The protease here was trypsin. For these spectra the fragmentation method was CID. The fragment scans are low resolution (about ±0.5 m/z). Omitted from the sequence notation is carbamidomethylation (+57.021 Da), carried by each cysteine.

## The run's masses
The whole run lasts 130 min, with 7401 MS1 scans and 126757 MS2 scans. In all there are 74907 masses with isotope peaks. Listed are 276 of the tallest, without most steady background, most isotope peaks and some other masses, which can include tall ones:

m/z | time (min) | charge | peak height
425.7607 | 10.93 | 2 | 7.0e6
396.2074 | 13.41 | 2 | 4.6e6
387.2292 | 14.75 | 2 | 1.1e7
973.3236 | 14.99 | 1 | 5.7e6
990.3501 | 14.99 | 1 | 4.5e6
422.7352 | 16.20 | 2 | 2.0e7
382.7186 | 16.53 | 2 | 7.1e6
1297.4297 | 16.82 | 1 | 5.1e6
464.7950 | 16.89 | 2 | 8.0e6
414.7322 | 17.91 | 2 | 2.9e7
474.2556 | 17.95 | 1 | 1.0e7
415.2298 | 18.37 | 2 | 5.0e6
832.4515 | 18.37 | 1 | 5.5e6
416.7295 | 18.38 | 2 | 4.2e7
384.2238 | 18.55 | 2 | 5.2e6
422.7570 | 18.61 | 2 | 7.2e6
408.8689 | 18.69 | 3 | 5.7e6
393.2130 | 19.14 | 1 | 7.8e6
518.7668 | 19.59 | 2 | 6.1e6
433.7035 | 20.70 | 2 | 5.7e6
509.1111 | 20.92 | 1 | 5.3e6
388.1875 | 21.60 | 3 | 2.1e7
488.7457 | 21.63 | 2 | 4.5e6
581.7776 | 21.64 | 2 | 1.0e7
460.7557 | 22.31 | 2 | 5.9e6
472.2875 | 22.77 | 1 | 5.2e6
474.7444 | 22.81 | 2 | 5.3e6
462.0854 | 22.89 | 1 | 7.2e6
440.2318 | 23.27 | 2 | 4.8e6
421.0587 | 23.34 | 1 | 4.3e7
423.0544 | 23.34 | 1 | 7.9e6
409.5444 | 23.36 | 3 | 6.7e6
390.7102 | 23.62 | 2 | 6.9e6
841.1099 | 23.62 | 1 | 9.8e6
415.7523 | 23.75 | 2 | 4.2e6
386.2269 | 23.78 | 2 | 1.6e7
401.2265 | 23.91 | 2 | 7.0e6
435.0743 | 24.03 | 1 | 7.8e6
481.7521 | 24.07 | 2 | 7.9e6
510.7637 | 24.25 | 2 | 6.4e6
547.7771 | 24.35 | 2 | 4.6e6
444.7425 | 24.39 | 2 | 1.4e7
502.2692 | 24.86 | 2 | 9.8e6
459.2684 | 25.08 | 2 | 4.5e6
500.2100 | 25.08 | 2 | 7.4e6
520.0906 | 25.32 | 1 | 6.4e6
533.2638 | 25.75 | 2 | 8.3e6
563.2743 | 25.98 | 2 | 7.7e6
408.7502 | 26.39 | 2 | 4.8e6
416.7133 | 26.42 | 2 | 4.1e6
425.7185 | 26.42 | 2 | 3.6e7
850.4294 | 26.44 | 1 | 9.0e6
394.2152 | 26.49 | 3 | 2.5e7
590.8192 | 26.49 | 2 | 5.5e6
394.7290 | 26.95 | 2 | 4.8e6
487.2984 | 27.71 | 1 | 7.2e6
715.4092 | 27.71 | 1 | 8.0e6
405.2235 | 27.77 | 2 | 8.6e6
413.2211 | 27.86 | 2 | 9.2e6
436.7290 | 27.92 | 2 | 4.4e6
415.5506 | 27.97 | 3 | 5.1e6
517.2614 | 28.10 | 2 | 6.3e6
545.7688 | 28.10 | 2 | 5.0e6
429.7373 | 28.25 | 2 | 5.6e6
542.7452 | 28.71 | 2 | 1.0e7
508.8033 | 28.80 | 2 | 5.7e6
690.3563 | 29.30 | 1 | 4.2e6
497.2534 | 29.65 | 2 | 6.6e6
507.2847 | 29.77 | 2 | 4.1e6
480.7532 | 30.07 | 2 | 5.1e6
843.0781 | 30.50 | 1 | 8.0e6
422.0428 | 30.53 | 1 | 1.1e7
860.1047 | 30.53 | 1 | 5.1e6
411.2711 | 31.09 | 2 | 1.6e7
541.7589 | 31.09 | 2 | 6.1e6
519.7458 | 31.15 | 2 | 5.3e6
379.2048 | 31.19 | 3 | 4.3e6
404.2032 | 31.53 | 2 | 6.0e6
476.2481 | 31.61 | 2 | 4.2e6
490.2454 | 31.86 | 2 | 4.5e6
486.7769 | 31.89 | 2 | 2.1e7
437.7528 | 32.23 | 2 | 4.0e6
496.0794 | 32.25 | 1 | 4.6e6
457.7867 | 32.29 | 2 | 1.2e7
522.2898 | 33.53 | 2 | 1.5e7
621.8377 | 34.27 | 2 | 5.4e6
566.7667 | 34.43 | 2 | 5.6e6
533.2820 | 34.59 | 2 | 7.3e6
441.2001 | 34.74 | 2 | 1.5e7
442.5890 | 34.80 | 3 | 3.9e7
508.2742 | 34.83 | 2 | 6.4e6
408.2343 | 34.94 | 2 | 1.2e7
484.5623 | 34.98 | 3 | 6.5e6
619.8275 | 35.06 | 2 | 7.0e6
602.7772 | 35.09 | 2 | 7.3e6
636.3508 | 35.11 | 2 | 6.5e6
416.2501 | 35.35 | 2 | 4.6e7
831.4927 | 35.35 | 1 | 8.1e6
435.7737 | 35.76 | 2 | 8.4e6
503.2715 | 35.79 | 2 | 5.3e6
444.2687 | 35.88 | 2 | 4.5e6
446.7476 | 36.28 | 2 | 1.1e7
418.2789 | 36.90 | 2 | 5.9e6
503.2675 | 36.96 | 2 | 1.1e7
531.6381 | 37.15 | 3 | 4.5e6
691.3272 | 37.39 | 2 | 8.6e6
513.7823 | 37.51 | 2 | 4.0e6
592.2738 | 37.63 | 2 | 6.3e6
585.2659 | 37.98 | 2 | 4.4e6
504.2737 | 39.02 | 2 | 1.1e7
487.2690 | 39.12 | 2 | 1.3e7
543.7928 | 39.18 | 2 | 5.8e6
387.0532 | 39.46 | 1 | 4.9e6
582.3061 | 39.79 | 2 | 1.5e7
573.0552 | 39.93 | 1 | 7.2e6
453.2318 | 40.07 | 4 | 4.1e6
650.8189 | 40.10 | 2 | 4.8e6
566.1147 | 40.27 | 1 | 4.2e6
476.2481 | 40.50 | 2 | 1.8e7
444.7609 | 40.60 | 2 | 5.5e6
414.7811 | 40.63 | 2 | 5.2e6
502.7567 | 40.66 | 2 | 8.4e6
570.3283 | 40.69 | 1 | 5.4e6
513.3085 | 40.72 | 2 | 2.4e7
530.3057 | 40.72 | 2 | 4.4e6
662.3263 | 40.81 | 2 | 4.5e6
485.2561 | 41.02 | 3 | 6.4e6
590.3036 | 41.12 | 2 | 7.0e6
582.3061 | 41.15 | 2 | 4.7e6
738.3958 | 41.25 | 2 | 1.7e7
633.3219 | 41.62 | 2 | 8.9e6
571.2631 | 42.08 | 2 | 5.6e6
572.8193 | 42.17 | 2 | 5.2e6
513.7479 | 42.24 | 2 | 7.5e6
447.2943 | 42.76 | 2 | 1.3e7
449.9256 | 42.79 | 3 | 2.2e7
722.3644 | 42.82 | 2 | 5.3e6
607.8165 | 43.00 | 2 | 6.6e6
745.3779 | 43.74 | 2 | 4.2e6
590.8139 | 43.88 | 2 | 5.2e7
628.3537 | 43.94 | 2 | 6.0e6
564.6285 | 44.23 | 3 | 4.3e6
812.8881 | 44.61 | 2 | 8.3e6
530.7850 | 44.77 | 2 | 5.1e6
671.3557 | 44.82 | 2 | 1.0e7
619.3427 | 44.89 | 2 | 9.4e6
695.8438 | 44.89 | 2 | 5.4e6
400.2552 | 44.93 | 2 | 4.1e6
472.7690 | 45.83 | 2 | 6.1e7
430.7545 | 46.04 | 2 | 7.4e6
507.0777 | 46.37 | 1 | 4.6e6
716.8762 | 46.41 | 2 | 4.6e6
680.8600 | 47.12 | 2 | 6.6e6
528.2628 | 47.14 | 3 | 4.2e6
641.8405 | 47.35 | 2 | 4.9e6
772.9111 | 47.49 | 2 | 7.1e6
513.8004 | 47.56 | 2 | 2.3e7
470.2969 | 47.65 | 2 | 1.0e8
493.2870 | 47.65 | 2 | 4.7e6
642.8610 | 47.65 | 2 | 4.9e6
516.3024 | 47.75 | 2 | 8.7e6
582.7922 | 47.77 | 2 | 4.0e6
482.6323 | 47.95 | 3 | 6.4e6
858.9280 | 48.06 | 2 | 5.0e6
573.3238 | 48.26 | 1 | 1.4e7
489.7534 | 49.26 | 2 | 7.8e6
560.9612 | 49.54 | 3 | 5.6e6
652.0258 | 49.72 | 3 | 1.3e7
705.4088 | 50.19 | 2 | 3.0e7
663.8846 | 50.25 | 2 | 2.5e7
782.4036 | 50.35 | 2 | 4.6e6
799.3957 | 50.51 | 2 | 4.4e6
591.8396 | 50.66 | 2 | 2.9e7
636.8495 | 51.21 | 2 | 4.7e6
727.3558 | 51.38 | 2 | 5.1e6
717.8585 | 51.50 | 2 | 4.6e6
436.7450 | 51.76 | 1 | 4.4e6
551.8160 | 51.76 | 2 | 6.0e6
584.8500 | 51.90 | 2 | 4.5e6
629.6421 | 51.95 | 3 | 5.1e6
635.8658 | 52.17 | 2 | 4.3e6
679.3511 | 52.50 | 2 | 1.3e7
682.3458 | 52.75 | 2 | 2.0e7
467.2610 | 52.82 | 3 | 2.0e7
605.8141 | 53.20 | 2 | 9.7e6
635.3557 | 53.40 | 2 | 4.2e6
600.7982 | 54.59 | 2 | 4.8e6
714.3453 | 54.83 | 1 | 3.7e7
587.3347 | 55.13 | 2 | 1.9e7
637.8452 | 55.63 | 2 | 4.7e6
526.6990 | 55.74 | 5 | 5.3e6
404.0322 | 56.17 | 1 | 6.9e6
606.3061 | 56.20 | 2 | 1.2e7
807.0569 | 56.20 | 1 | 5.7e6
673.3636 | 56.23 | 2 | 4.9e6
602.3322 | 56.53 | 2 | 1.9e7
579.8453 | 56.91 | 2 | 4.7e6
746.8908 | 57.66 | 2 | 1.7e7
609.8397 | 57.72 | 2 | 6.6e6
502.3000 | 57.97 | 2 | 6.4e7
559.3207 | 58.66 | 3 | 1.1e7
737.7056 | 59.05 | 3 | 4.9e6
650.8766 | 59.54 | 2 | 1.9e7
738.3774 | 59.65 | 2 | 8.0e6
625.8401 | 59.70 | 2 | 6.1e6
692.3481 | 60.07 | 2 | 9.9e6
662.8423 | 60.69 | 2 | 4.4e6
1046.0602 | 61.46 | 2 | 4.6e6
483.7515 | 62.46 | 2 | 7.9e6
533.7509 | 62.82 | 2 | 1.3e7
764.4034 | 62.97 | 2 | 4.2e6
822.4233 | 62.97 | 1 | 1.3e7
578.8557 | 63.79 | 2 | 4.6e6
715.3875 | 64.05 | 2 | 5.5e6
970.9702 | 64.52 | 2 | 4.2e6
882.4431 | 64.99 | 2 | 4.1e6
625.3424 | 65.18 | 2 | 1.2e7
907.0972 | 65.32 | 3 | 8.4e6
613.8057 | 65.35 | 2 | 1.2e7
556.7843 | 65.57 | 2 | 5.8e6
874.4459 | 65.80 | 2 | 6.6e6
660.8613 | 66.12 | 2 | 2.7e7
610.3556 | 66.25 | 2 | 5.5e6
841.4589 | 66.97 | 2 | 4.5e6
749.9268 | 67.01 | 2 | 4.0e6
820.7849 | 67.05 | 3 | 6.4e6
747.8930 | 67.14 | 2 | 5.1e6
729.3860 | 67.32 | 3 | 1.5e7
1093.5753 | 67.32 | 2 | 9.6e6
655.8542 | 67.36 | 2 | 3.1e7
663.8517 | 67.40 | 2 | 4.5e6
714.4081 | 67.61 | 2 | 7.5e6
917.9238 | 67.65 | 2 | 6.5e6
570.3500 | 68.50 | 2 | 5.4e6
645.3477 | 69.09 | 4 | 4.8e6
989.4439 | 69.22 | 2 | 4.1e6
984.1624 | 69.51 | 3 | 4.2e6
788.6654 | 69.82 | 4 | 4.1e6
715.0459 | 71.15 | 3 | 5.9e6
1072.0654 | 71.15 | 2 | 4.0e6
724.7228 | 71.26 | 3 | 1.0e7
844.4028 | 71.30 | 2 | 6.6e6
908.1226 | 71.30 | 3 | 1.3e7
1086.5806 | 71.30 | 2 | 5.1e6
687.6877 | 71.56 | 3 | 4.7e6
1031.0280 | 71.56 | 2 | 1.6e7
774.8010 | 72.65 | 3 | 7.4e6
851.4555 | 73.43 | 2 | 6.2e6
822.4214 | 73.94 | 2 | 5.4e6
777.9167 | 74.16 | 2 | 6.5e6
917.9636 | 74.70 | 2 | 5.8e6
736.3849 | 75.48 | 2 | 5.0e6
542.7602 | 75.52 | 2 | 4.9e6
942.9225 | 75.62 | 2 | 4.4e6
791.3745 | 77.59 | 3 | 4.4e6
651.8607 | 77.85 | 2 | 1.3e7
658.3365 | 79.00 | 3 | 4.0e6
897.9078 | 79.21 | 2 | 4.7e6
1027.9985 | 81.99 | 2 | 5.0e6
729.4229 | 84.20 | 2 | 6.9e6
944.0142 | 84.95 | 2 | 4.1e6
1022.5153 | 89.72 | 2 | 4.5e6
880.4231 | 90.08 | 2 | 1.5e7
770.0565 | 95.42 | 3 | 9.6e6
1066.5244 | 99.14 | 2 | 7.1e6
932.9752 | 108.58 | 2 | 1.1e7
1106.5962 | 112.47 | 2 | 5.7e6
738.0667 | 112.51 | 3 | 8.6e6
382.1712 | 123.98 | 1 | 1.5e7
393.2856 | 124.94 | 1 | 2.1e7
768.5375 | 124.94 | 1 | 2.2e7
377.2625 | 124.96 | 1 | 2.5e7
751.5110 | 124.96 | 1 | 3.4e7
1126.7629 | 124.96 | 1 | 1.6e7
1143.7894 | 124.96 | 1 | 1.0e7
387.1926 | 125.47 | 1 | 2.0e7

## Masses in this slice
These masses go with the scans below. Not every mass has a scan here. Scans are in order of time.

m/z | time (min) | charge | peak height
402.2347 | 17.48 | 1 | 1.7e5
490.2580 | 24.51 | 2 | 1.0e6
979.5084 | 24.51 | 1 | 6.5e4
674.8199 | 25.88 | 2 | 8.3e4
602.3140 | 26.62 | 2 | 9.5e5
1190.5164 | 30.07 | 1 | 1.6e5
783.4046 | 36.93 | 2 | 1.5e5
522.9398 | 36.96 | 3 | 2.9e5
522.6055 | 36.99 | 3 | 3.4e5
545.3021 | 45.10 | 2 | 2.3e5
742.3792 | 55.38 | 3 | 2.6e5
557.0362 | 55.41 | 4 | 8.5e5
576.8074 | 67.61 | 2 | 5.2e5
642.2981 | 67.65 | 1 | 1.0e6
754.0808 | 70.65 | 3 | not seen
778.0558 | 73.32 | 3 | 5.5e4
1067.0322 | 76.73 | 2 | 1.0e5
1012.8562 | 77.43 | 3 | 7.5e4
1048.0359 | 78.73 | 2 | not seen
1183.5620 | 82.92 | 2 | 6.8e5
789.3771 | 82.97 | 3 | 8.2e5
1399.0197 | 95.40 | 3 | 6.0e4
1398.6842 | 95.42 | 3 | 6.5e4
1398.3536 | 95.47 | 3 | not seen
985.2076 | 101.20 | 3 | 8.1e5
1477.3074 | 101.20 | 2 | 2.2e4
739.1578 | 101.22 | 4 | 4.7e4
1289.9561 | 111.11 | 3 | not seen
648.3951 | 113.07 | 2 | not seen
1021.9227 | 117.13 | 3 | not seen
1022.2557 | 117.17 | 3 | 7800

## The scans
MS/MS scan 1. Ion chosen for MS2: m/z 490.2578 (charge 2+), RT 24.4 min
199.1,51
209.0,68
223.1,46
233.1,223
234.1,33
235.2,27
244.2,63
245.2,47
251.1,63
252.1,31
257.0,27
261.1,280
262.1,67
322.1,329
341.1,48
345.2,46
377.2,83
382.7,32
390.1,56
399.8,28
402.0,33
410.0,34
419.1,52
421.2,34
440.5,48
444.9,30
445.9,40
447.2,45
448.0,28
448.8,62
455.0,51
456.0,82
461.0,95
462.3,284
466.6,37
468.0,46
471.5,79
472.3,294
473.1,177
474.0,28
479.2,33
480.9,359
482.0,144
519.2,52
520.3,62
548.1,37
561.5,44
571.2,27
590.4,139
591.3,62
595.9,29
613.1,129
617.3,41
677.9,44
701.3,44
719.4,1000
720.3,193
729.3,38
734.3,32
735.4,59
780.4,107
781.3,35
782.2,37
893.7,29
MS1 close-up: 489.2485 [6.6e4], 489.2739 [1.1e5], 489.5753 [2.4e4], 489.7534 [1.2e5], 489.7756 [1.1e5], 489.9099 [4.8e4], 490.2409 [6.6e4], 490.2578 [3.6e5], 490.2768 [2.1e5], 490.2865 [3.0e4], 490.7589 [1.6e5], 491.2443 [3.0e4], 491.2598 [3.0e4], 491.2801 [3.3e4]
Matched peaks:
- y2, 244.2
- y3, 345.2
- y5, 519.2
- y6, 590.4
- y7, 719.4
- b2, 261.1
- y7-H2O, 701.3
- b6-H2O, 617.3
- a2, 233.1
- a5, 520.3
- precursor-H2O++, 480.9
- y6 iso1, 591.3
- y7 iso1, 720.3
Proposed peptide: FIEASSTPK
How sure: very strong, 98%
Alternative assignments: -

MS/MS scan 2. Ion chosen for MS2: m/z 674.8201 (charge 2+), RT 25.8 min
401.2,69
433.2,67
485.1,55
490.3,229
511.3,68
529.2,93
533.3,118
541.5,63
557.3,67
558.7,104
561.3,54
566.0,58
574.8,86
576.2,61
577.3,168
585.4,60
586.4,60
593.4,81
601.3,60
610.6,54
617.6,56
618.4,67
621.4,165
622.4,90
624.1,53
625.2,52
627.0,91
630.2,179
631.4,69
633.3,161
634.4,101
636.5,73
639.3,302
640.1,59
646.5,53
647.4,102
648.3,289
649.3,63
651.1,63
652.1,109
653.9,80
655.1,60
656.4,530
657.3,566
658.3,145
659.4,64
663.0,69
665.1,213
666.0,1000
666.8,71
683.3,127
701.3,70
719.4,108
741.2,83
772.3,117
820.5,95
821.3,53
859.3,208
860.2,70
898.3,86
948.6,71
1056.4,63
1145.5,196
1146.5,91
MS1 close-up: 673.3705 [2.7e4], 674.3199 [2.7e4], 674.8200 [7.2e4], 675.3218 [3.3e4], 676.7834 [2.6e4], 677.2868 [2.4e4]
Matched peaks:
- y5, 433.2
- y6, 490.3
- y7, 577.3
- y8, 648.3
- y9, 719.4
- y10, 820.5
- y12, 948.6
- y15++, 618.4
- b4, 401.2
- b6, 529.2
- b7, 630.2
- b8, 701.3
- b9, 772.3
- b10, 859.3
- b14, 1145.5
- b6-H2O, 511.3
- b8-H2O, 683.3
- b11-H2O, 898.3
- b13-H2O, 1056.4
- precursor-H2O++, 666.0
- b7 iso1, 631.4
- y8 iso1, 649.3
- y10 iso1, 821.3
- b10 iso1, 860.2
- b14 iso1, 1146.5
Proposed peptide: (ac)-AEGTGATAASGSAAGK
How sure: very strong, 99%
Alternative assignments: -

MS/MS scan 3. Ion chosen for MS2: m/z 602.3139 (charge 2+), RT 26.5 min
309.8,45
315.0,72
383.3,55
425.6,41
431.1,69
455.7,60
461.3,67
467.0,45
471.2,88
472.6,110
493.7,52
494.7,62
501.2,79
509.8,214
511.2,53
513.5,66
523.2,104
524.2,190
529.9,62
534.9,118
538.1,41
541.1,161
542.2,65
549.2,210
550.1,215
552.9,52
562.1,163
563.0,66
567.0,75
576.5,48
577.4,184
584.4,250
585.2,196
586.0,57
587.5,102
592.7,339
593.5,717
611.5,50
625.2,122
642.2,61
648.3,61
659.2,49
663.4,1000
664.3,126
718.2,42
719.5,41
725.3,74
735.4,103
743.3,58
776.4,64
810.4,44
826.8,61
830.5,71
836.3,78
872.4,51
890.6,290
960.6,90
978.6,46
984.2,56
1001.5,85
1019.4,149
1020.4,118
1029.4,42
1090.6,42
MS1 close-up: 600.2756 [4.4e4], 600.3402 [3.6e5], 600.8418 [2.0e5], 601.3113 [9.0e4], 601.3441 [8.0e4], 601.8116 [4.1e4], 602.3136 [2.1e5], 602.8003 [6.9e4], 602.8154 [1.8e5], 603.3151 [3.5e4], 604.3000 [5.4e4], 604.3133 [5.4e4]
Matched peaks:
- y4, 461.3
- y5, 562.1
- y6, 663.4
- y7, 776.4
- y8, 890.6
- y9, 1019.4
- y10, 1090.6
- b5, 541.1
- b6, 642.2
- b7, 743.3
- y3-NH3, 315.0
- b5-H2O, 523.2
- b5-NH3, 524.2
- b6-NH3, 625.2
- b7-H2O, 725.3
- precursor-H2O++, 593.5
- b5 iso1, 542.2
- y5 iso1, 563.0
- y6 iso1, 664.3
- y9 iso1, 1020.4
Proposed peptide: LAENITTEQGK
How sure: very strong, 99%
Alternative assignments: -

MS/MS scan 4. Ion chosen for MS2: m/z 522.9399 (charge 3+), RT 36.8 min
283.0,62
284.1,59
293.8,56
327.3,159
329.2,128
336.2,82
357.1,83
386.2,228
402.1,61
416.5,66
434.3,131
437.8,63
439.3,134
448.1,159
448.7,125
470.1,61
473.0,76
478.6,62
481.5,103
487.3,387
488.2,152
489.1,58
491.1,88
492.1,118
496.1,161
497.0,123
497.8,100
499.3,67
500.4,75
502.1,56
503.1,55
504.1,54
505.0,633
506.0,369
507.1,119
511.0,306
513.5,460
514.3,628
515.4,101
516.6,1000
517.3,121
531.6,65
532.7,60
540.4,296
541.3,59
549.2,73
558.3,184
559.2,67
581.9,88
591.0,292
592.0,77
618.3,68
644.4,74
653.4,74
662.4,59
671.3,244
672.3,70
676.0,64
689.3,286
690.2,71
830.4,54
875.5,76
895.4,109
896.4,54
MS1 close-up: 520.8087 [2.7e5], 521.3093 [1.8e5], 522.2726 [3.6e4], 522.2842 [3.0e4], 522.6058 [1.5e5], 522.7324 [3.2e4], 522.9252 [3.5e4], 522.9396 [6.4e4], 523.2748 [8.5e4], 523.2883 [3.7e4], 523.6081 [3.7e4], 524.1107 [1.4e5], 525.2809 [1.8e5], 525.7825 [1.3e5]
Matched peaks:
- y3, 386.2
- y4, 487.3
- y5, 558.3
- y6, 671.3
- y6++, 336.2
- b8, 895.4
- b8++, 448.1
- b9++, 505.0
- b10++, 540.4
- b11++, 591.0
- y6-H2O, 653.4
- b8-H2O++, 439.3
- b11-H2O++, 581.9
- precursor-H2O+++, 516.6
- y4 iso1, 488.2
- y5 iso1, 559.2
- y6 iso1, 672.3
- b8 iso1, 896.4
Proposed peptide: DNQTIHSVLATPNR selected as M+1
How sure: moderate, 75%
Alternative assignments: none of these, very weak, 25%

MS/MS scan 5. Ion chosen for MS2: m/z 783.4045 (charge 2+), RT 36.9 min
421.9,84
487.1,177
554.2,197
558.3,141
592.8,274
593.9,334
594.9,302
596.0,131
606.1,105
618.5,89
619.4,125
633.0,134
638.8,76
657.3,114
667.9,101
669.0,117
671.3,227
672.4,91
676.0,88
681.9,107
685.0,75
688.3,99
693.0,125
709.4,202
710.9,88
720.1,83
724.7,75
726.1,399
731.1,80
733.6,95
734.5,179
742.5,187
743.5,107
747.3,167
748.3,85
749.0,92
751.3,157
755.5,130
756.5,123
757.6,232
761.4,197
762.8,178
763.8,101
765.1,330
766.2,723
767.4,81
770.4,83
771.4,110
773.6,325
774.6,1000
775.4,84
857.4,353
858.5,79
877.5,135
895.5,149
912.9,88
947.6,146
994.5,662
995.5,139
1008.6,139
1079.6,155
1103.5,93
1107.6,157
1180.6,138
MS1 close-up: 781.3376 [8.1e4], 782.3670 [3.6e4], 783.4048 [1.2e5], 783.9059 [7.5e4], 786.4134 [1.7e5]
Matched peaks:
- y4, 487.1
- y5, 558.3
- y6, 671.3
- y7, 770.4
- y8, 857.4
- y9, 994.5
- y10, 1107.6
- y12++, 669.0
- y13++, 726.1
- b6, 709.4
- b8, 895.5
- b9, 1008.6
- b10, 1079.6
- b11, 1180.6
- b5-H2O, 554.2
- b8-H2O, 877.5
- precursor-H2O++, 774.6
- y6 iso1, 672.4
- y8 iso1, 858.5
- y9 iso1, 995.5
Proposed peptide: DNQTIHSVLATPNR
How sure: very strong, 99%
Alternative assignments: -

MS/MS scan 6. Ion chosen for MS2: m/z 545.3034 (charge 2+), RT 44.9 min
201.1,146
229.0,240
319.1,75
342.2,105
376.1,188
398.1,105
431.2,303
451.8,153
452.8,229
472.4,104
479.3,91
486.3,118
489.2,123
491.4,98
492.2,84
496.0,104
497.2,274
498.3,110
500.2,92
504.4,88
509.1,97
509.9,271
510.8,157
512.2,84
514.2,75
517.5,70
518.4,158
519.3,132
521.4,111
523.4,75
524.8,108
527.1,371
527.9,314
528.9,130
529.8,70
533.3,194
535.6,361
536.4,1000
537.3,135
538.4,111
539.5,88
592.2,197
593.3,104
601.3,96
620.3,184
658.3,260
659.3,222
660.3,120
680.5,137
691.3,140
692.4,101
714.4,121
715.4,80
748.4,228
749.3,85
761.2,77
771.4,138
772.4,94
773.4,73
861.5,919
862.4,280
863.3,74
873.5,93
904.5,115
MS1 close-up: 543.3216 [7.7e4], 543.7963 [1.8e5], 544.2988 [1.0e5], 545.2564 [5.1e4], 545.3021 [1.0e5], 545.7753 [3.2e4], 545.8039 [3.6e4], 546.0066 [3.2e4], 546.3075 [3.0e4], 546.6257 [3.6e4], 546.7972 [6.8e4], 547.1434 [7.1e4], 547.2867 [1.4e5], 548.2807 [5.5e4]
Matched peaks:
- y3, 319.1
- y4, 376.1
- y5, 489.2
- y6, 620.3
- y7, 748.4
- y8, 861.5
- y8++, 431.2
- y9++, 496.0
- b2, 229.0
- b3, 342.2
- b5, 601.3
- b6, 714.4
- b7, 771.4
- a2 or y2-NH3, 201.1
- precursor-H2O++, 536.4
- y7 iso1, 749.3
- y8 iso1, 862.4
Proposed peptide: VELQMLGTAK
How sure: very strong, 99%
Alternative assignments: -

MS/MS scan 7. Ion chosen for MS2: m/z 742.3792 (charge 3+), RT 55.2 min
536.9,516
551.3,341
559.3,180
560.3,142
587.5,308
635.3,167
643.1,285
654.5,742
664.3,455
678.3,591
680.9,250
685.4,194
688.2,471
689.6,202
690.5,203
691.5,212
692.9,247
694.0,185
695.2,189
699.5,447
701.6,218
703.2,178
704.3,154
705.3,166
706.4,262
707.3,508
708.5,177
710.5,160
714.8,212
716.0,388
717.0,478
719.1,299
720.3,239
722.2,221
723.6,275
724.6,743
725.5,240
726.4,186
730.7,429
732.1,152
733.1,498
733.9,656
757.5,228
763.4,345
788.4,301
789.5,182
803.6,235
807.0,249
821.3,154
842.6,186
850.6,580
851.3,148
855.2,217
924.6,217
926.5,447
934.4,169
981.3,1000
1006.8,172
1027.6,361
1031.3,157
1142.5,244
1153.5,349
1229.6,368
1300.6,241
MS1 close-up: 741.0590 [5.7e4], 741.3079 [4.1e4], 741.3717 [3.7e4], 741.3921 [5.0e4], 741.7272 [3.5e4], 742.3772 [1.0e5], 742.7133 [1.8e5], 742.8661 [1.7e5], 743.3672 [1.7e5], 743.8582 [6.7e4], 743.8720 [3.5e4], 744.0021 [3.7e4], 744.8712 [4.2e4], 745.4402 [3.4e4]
Matched peaks:
- y5, 559.3
- y8, 788.4
- y10++, 536.9
- y12++, 643.1
- y13++, 707.3
- y14++, 757.5
- y15++, 807.0
- y16++, 850.6
- y19++, 981.3
- y19+++, 654.5
- y20+++, 688.2
- b11, 1153.5
- b12, 1300.6
- y8 iso1, 789.5
Proposed peptide: YTGGFSVTKPDFHASAILADK
How sure: very strong, 99%
Alternative assignments: -

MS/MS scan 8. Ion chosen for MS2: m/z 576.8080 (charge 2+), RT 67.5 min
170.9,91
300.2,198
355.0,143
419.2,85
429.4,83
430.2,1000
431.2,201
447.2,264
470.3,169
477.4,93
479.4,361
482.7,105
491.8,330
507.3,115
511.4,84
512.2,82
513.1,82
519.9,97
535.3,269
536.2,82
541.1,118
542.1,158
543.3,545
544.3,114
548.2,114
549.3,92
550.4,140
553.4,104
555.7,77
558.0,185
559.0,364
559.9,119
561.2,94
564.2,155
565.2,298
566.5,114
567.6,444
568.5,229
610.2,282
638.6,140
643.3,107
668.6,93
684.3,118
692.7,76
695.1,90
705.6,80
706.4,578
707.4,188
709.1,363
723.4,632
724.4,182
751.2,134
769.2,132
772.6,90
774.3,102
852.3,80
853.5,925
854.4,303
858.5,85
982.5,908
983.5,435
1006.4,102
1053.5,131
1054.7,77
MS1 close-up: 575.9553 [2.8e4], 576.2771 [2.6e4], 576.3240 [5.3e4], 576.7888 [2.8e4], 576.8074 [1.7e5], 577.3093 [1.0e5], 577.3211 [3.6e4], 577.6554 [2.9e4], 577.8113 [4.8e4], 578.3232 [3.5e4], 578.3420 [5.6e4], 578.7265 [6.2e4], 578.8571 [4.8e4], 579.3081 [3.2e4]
Matched peaks:
- y3, 430.2
- y4, 543.3
- y5, 706.4
- y6, 853.5
- y7, 982.5
- y7++, 491.8
- y8, 1053.5
- b3, 300.2
- b4, 447.2
- b5, 610.2
- b6, 723.4
- b8, 1006.4
- precursor-H2O++, 567.6
- y3 iso1, 431.2
- y4 iso1, 544.3
- y5 iso1, 707.4
- b6 iso1, 724.4
- y6 iso1, 854.4
- y7 iso1, 983.5
- y8 iso1, 1054.7
Proposed peptide: VAEFYLPWK
How sure: very strong, 99%
Alternative assignments: -

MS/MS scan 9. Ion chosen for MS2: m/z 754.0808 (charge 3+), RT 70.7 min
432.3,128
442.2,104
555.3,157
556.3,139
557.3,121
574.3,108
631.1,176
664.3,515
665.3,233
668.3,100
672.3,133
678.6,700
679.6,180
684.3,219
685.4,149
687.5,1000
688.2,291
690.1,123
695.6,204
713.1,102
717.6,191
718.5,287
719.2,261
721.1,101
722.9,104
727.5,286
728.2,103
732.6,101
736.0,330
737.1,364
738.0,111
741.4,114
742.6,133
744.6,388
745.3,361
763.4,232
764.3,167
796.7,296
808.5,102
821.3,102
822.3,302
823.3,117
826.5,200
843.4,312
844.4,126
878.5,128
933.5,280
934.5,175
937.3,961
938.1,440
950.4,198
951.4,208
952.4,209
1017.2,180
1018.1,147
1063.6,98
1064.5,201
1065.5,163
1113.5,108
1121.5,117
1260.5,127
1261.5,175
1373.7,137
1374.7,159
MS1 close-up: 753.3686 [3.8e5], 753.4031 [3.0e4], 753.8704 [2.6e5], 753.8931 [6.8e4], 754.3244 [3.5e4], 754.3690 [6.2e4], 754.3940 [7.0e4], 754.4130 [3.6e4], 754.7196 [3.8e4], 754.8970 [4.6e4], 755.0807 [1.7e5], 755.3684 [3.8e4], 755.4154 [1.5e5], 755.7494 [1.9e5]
Matched peaks:
- y4, 432.3
- y6, 574.3
- y8, 732.6
- y15++, 717.6
- y17++, 796.7
- y20++, 937.3
- y21++, 1017.2
- y21+++, 678.6
- b5, 555.3
- b6, 668.3
- b8, 826.5
- b17++, 843.4
Proposed peptide: LLCPALSAPVVHGVISAAAAADR selected as M+1
How sure: very strong, 99%
Alternative assignments: -

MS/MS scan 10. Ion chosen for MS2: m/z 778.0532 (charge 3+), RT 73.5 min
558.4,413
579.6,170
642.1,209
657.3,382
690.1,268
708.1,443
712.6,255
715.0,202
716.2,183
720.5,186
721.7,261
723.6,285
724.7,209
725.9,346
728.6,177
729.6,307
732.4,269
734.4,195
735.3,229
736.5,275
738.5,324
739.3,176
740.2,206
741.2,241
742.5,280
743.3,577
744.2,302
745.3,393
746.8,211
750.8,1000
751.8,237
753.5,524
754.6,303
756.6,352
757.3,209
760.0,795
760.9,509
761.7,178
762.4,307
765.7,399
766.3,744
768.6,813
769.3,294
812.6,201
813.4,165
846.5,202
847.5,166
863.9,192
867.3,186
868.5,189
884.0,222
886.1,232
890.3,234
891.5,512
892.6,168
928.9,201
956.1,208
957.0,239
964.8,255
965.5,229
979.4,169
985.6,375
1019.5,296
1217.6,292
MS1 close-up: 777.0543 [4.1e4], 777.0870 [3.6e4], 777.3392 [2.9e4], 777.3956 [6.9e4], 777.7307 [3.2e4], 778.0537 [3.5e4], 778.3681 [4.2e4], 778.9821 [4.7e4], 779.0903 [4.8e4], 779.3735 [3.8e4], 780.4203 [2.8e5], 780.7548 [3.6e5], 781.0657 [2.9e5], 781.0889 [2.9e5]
Matched peaks:
- y10++, 558.4
- y12++, 657.3
- y17++, 928.9
- b9, 1019.5
- b11, 1217.6
- b8 or y8, 890.3
- y18++ or b18++, 985.6
Proposed peptide: FQSLIGDEEPTPQTVEVVMGR
How sure: strong, 90%
Alternative assignments: -

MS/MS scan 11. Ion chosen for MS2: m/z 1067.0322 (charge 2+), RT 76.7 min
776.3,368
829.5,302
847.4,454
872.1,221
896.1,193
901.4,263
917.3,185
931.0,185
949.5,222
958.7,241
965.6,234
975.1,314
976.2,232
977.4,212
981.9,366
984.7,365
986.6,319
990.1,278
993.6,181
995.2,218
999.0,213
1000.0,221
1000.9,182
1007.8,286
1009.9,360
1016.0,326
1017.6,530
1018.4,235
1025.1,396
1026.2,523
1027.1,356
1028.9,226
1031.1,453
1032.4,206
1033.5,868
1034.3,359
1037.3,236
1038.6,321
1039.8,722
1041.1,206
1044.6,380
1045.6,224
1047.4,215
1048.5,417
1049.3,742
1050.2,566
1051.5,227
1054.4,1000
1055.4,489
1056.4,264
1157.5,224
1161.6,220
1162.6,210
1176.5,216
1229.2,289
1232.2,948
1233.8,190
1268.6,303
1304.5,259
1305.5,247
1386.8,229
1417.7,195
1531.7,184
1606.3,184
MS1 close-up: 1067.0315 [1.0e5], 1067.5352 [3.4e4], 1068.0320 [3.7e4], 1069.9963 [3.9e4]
Matched peaks:
- y7, 776.3
- y8, 847.4
- y11, 1176.5
- y12, 1304.5
- y13, 1417.7
- b8, 829.5
- b11, 1157.5
- y12 iso1, 1305.5
Proposed peptide: SSLDAEILQLSEANASLEDK
How sure: strong, 90%
Alternative assignments: -

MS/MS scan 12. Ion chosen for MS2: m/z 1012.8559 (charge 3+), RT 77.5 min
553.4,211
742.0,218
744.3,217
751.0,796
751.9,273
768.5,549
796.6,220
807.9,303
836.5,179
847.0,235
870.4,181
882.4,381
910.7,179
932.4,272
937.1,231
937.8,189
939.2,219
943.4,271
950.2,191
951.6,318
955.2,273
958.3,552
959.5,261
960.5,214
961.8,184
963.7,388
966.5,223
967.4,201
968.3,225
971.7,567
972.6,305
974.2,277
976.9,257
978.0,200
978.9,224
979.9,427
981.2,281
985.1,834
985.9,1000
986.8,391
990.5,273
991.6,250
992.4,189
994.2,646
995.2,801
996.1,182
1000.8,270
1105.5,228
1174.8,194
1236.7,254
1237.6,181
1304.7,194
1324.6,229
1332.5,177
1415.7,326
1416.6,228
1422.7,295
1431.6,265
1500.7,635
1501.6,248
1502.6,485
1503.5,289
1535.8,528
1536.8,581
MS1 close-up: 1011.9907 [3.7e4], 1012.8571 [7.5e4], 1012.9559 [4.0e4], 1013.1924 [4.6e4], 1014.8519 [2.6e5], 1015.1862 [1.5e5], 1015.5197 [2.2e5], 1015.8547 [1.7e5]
Matched peaks:
- y8, 744.3
- y10, 958.3
- y14, 1332.5
- y16, 1500.7
- y16++, 751.0
- y21++, 1000.8
- b8, 836.5
- b12, 1236.7
- b14, 1422.7
- b15, 1535.8
- b15++, 768.5
- b27++, 1324.6
- b30++, 1431.6
- y16-H2O++, 742.0
- b11-H2O, 1105.5
- y17++ or b16-H2O++, 807.9
- y10 iso1, 959.5
- b12 iso1, 1237.6
- y16 iso1, 1501.6
- b15 iso1, 1536.8
Proposed peptide: LPVINPTTEASIGEIPAGTSEDVDAAVAAAR selected as M+1
How sure: strong, 90%
Alternative assignments: -

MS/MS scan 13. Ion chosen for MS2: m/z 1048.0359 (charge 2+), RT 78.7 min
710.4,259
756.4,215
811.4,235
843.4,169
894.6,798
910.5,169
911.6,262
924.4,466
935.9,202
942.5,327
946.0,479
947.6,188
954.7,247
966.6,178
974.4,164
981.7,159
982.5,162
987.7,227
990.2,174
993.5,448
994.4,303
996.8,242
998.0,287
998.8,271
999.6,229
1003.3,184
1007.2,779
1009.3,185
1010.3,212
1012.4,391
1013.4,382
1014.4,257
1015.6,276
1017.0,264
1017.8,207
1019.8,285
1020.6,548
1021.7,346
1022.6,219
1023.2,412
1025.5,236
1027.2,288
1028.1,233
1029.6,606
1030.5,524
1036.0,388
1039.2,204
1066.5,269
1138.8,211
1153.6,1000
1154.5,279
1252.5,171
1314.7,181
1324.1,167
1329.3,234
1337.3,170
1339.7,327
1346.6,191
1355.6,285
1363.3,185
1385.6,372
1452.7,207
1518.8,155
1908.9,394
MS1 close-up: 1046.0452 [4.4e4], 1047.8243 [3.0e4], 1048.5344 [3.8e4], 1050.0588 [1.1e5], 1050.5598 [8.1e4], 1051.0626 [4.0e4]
Matched peaks:
- y9, 710.4
- y16, 1153.6
- y17, 1252.5
- y18, 1339.7
- y19, 1452.7
- y23, 1908.9
- b7, 756.4
- b8, 843.4
- b9, 942.5
- b15, 1314.7
- b16, 1385.6
- b9-H2O, 924.4
- precursor-H2O++, 1039.2
- y16 iso1, 1154.5
Proposed peptide: SVDDLILSVGSGGGGAPAAAAAAPA
How sure: strong, 85%
Alternative assignments: none of these, very weak, 15%

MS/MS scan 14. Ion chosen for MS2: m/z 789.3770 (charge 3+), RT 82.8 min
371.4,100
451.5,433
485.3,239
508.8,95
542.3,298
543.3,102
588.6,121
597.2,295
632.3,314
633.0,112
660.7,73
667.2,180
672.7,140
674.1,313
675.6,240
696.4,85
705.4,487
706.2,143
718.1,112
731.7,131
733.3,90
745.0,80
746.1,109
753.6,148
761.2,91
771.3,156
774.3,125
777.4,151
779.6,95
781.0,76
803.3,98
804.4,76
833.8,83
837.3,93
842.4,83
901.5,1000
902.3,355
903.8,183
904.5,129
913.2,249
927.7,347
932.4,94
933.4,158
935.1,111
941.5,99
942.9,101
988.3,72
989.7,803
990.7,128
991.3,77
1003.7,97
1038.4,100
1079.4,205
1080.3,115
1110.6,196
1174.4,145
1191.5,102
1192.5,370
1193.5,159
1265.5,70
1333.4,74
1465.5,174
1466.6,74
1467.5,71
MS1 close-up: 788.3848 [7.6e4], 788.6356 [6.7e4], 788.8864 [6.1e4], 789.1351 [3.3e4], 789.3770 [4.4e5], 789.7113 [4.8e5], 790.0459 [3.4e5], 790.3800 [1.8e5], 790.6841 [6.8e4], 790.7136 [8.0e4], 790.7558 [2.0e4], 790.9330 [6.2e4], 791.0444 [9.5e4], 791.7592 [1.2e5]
Matched peaks:
- y4, 485.3
- y5, 542.3
- y6, 705.4
- y8, 901.5
- y8++, 451.5
- y9++, 508.8
- y13++, 718.1
- y18++, 989.7
- b6, 674.1
- b7, 803.3
- b8, 932.4
- b9, 1079.4
- b10, 1192.5
- b11++, 632.3
- b13, 1465.5
- b13++, 733.3
- b16++, 913.2
- b17++, 941.5
- b20++, 1110.6
- y5 iso1, 543.3
- y6 iso1, 706.2
- b9 iso1, 1080.3
- b10 iso1, 1193.5
- b13 iso1, 1466.6
Proposed peptide: WSDADVEEFIASDPVYGPQLK
How sure: very strong, 99%
Alternative assignments: -

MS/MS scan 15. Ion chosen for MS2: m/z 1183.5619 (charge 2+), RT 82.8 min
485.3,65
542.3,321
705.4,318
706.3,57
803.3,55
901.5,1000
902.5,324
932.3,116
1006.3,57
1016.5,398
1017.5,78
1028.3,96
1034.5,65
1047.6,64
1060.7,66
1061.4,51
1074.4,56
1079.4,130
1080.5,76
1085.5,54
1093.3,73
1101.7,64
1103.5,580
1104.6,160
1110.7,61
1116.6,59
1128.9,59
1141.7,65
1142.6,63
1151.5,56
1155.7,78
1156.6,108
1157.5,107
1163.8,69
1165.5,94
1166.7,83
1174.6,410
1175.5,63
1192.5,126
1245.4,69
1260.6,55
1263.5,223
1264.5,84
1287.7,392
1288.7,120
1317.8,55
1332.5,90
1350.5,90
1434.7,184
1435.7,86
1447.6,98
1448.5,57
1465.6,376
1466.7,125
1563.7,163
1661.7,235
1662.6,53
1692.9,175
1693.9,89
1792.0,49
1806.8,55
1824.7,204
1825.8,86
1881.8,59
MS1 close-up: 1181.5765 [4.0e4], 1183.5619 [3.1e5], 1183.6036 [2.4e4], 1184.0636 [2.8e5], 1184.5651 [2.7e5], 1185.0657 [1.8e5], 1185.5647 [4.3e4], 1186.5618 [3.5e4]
Same neutral mass as scan 14, at another charge and at about the same time. Shared peaks include that scan's b8, b9, b10, b13, y4, y5, y6 and y8.
Matched peaks:
- y4, 485.3
- y5, 542.3
- y6, 705.4
- y8, 901.5
- y9, 1016.5
- y10, 1103.5
- y12, 1287.7
- y13, 1434.7
- y14, 1563.7
- y15, 1692.9
- y16, 1792.0
- b7, 803.3
- b8, 932.3
- b9, 1079.4
- b10, 1192.5
- b11, 1263.5
- b12, 1350.5
- b13, 1465.6
- b15, 1661.7
- b16, 1824.7
- b17, 1881.8
- y10-H2O, 1085.5
- y11-H2O, 1156.6
- b9-H2O, 1061.4
- b11-H2O, 1245.4
- b12-H2O, 1332.5
- b13-H2O, 1447.6
- b16-H2O, 1806.8
- y6 iso1, 706.3
- y8 iso1, 902.5
- y9 iso1, 1017.5
- b9 iso1, 1080.5
- y10 iso1, 1104.6
- b11 iso1, 1264.5
- y12 iso1, 1288.7
- y13 iso1, 1435.7
- b13-H2O iso1, 1448.5
- b13 iso1, 1466.7
- b15 iso1, 1662.6
- y15 iso1, 1693.9
- b16 iso1, 1825.8
Proposed peptide: WSDADVEEFIASDPVYGPQLK
How sure: very strong, 99%
Alternative assignments: -

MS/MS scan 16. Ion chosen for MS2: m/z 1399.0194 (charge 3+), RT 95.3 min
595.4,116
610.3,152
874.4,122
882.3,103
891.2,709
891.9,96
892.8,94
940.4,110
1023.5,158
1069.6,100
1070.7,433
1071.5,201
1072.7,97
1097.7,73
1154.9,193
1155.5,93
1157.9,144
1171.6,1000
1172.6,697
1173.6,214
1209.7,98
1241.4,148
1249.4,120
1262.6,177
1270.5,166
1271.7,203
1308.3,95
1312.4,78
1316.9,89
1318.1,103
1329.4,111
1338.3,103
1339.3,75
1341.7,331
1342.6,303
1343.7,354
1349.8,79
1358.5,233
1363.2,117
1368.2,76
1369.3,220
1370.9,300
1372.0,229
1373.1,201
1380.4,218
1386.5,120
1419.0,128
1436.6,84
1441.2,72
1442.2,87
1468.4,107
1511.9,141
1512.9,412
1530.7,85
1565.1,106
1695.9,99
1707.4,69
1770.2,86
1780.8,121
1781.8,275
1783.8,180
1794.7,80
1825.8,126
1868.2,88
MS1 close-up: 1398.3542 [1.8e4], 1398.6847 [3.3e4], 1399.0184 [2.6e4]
Matched peaks:
- y9, 1070.7
- y10, 1171.6
- y11, 1270.5
- y12, 1341.7
- y16, 1780.8
- y16++, 891.2
- y26++, 1441.2
- b12, 1312.4
- b16, 1781.8
- b21++, 1157.9
- b28++, 1511.9
- a6, 610.3
- a11, 1155.5
- y9 iso1, 1071.5
- y10 iso1, 1172.6
- y12 iso1, 1342.6
Proposed peptide: LINEPAEGDEDENLLEQFAEGVPQTIAVTPEENEAILR selected as M+2
How sure: weak, 60%
Alternative assignments: none of these, weak, 40%

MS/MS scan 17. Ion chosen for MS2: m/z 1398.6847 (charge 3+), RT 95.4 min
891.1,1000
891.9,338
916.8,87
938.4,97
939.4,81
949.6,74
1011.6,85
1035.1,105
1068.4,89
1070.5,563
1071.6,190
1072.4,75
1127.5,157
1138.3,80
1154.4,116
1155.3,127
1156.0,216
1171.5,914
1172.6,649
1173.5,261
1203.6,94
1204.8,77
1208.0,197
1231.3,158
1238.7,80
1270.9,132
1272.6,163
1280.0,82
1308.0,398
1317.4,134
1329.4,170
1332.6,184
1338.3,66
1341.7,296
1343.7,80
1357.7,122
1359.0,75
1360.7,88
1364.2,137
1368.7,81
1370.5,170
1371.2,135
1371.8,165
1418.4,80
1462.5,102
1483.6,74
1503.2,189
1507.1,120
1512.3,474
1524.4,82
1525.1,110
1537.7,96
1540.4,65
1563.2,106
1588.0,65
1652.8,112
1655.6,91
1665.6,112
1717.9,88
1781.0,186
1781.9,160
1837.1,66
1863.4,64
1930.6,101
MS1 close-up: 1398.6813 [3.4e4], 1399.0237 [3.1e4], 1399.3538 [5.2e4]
Matched peaks:
- y9, 1070.5
- y10, 1171.5
- y12, 1341.7
- y16, 1781.0
- y16++, 891.1
- y28++, 1563.2
- b10, 1068.4
- b15, 1652.8
- b25++, 1370.5
- b27++, 1462.5
- y14-H2O, 1537.7
- y23++ or y11, 1270.9
- y9 iso1, 1071.6
- y10 iso1, 1172.6
Proposed peptide: LINEPAEGDEDENLLEQFAEGVPQTIAVTPEENEAILR selected as M+1
How sure: weak, 50%
Alternative assignments: LINEPAEGDEDEN(deam)LLEQFAEGVPQTIAVTPEENEAILR, very weak, 5%; none of these, weak, 45%

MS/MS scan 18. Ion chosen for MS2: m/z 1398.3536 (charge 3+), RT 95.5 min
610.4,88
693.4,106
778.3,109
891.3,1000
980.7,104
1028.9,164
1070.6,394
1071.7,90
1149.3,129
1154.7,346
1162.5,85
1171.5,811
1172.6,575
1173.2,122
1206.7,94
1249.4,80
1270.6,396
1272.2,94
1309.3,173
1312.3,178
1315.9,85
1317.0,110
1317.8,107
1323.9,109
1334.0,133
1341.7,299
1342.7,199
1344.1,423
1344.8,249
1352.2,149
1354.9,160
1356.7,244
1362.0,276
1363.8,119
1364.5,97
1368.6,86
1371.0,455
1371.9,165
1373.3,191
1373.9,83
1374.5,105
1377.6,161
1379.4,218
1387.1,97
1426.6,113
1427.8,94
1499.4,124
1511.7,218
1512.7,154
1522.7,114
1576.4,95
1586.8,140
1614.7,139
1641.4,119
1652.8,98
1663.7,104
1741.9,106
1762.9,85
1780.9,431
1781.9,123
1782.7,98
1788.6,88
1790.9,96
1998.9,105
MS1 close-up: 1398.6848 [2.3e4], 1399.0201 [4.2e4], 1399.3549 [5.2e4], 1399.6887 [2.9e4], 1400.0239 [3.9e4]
Matched peaks:
- y9, 1070.6
- y10, 1171.5
- y11, 1270.6
- y12, 1341.7
- y14++, 778.3
- y16, 1780.9
- y22++, 1206.7
- b12, 1312.3
- b15, 1652.8
- y16-H2O, 1762.9
- b14-NH3, 1522.7
- y16++ or b16++, 891.3
- b13 or b26++, 1426.6
- b28++ or a14, 1511.7
- y9 iso1, 1071.7
- y10 iso1, 1172.6
- y12 iso1, 1342.7
Proposed peptide: LINEPAEGDEDENLLEQFAEGVPQTIAVTPEENEAILR
How sure: strong, 90%
Alternative assignments: -

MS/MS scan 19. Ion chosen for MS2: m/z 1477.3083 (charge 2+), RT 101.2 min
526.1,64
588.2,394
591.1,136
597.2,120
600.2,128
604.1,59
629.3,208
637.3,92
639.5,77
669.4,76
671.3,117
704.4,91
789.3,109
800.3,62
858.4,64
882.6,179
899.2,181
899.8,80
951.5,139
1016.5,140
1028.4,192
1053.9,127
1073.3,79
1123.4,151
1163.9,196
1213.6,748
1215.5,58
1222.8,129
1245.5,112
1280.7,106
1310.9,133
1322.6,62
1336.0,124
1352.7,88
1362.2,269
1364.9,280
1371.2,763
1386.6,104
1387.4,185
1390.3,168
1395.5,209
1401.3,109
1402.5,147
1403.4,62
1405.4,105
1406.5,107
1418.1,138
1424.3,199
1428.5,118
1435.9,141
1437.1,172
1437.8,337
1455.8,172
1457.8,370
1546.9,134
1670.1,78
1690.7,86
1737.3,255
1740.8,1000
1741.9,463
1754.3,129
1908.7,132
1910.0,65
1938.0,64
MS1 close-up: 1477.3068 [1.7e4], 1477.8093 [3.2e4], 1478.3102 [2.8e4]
Matched peaks:
- y5, 629.3
- y11, 1245.5
- y14, 1546.9
- y16, 1740.8
- y22++, 1215.5
- y24++, 1322.6
- y25++, 1371.2
- b6, 637.3
- b7, 800.3
- b11, 1213.6
- b16-H2O, 1690.7
- y16 iso1, 1741.9
Proposed peptide: IVPVDIYVPGCPPTAEALLYGVLQLQK
How sure: strong, 90%
Alternative assignments: -

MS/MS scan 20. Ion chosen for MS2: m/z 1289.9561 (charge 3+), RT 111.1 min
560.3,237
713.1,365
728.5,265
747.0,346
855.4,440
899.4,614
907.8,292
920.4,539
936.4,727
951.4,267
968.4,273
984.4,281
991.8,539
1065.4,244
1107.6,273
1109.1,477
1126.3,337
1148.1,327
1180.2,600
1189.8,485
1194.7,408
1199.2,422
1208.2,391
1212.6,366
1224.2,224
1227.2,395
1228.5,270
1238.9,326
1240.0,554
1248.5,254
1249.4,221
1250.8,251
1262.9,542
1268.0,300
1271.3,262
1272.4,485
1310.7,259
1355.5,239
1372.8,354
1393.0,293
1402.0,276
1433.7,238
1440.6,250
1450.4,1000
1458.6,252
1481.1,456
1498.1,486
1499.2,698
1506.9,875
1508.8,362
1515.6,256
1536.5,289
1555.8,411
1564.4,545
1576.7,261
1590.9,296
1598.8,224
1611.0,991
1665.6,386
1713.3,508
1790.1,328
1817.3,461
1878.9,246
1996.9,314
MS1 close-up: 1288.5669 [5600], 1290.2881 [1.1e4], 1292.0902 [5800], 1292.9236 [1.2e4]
Matched peaks:
- y8, 936.4
- y9, 1065.4
- y10, 1212.6
- y12++, 728.5
- y15++, 907.8
- y21++, 1228.5
- y26++, 1450.4
- y27++, 1506.9
- y29++, 1598.8
- y31++, 1713.3
- b8, 855.4
- b9, 968.4
- b19, 1996.9
- b24++, 1271.3
- b26++, 1402.0
- y5-H2O, 560.3
- b9-NH3, 951.4
Proposed peptide: SNLQDLAILTGGEVITEELGMNLENFEPNM(ox)LGTCK selected as M+1
How sure: strong, 85%
Alternative assignments: none of these, very weak, 15%

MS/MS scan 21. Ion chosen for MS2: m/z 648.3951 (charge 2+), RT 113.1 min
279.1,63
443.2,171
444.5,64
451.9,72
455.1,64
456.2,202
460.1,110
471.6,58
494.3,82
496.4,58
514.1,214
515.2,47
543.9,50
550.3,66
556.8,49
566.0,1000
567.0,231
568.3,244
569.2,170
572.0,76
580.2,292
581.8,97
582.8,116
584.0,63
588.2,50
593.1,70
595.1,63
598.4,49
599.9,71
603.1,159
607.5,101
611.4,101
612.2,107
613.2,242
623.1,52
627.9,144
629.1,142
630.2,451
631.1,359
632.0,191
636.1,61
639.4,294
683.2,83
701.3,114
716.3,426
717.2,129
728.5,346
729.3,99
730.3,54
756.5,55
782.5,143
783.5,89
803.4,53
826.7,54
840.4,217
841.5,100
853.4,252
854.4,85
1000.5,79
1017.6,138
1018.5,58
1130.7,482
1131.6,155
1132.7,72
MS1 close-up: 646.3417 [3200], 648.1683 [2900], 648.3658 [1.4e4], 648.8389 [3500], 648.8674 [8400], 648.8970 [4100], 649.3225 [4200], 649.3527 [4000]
Matched peaks:
- y4, 443.2
- y5, 514.1
- y6, 613.2
- y7, 728.5
- b4, 455.1
- b5, 568.3
- b6, 683.2
- b7, 782.5
- b8, 853.4
- y5-H2O, 496.4
- b5-H2O, 550.3
- precursor-H2O++, 639.4
- y5 iso1, 515.2
- y7 iso1, 729.3
- b7 iso1, 783.5
- b8 iso1, 854.4
Proposed peptide: DILLLDVAPLTL
How sure: moderate, 70%
Alternative assignments: none of these, very weak, 30%

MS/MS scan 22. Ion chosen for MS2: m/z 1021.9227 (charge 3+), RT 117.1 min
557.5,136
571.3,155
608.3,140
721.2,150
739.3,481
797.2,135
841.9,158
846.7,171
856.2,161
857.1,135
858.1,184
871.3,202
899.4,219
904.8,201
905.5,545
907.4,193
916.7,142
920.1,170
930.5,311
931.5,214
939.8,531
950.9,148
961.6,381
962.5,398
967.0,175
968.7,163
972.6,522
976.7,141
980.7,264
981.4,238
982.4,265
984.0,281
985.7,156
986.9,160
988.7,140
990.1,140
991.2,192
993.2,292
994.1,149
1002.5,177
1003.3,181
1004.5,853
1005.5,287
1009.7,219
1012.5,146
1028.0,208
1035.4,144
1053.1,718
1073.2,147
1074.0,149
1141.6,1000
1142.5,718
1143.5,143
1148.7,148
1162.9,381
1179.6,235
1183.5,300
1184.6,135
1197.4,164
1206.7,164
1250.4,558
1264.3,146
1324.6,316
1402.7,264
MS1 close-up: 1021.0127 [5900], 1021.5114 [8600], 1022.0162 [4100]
Matched peaks: -
Proposed peptide: none found

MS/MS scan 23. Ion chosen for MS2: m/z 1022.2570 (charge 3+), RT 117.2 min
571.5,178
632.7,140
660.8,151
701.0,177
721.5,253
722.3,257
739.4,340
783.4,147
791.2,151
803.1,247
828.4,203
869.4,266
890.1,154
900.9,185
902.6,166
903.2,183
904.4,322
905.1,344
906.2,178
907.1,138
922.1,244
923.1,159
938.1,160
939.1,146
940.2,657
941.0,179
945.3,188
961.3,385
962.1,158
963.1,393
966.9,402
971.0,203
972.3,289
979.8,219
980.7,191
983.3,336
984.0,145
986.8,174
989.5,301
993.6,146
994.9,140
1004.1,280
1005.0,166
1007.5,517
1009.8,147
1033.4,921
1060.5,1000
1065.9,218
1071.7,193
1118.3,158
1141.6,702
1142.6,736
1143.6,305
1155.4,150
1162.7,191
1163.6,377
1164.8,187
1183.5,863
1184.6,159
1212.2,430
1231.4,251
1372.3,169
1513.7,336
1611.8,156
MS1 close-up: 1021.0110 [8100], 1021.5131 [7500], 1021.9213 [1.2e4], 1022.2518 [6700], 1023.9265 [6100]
Matched peaks:
- y7, 828.4
- y10, 1141.6
- y10++, 571.5
- y18++, 993.6
- y23++, 1212.2
- b8, 739.4
- b19++, 905.1
- b23++, 1118.3
- b8-H2O, 721.5
- y22++ or a13, 1162.7
Proposed peptide: ISLALAAVPAGIITLGSLFLPDTPNSLIER selected as M+2
How sure: weak, 60%
Alternative assignments: none of these, weak, 40%

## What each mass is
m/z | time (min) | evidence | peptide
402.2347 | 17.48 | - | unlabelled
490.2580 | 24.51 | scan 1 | FIEASSTPK
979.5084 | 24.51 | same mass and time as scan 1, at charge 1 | FIEASSTPK
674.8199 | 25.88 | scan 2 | (ac)-AEGTGATAASGSAAGK
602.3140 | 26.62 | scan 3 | LAENITTEQGK
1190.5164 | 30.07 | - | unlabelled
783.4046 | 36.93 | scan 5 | DNQTIHSVLATPNR
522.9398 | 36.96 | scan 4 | DNQTIHSVLATPNR selected as M+1 (uncertain)
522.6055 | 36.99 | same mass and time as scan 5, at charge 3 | DNQTIHSVLATPNR
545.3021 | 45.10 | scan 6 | VELQMLGTAK
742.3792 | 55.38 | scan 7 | YTGGFSVTKPDFHASAILADK
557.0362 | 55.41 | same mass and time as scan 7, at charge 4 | YTGGFSVTKPDFHASAILADK
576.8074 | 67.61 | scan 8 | VAEFYLPWK
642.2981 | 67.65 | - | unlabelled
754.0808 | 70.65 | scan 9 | LLCPALSAPVVHGVISAAAAADR selected as M+1
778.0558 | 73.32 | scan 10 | FQSLIGDEEPTPQTVEVVMGR
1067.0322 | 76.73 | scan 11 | SSLDAEILQLSEANASLEDK
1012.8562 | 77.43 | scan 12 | LPVINPTTEASIGEIPAGTSEDVDAAVAAAR selected as M+1
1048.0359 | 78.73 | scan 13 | SVDDLILSVGSGGGGAPAAAAAAPA
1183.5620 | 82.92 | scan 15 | WSDADVEEFIASDPVYGPQLK
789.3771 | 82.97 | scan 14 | WSDADVEEFIASDPVYGPQLK
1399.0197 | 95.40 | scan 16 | LINEPAEGDEDENLLEQFAEGVPQTIAVTPEENEAILR selected as M+2 (uncertain)
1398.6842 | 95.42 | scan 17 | LINEPAEGDEDENLLEQFAEGVPQTIAVTPEENEAILR selected as M+1 (only a guess)
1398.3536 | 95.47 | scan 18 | LINEPAEGDEDENLLEQFAEGVPQTIAVTPEENEAILR
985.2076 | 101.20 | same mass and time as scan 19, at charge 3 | IVPVDIYVPGCPPTAEALLYGVLQLQK
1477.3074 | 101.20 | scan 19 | IVPVDIYVPGCPPTAEALLYGVLQLQK
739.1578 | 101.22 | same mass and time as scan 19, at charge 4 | IVPVDIYVPGCPPTAEALLYGVLQLQK
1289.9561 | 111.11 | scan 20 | SNLQDLAILTGGEVITEELGMNLENFEPNM(ox)LGTCK selected as M+1
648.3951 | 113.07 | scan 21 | DILLLDVAPLTL (uncertain)
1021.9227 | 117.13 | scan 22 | unlabelled
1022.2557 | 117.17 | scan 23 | ISLALAAVPAGIITLGSLFLPDTPNSLIER selected as M+2 (uncertain)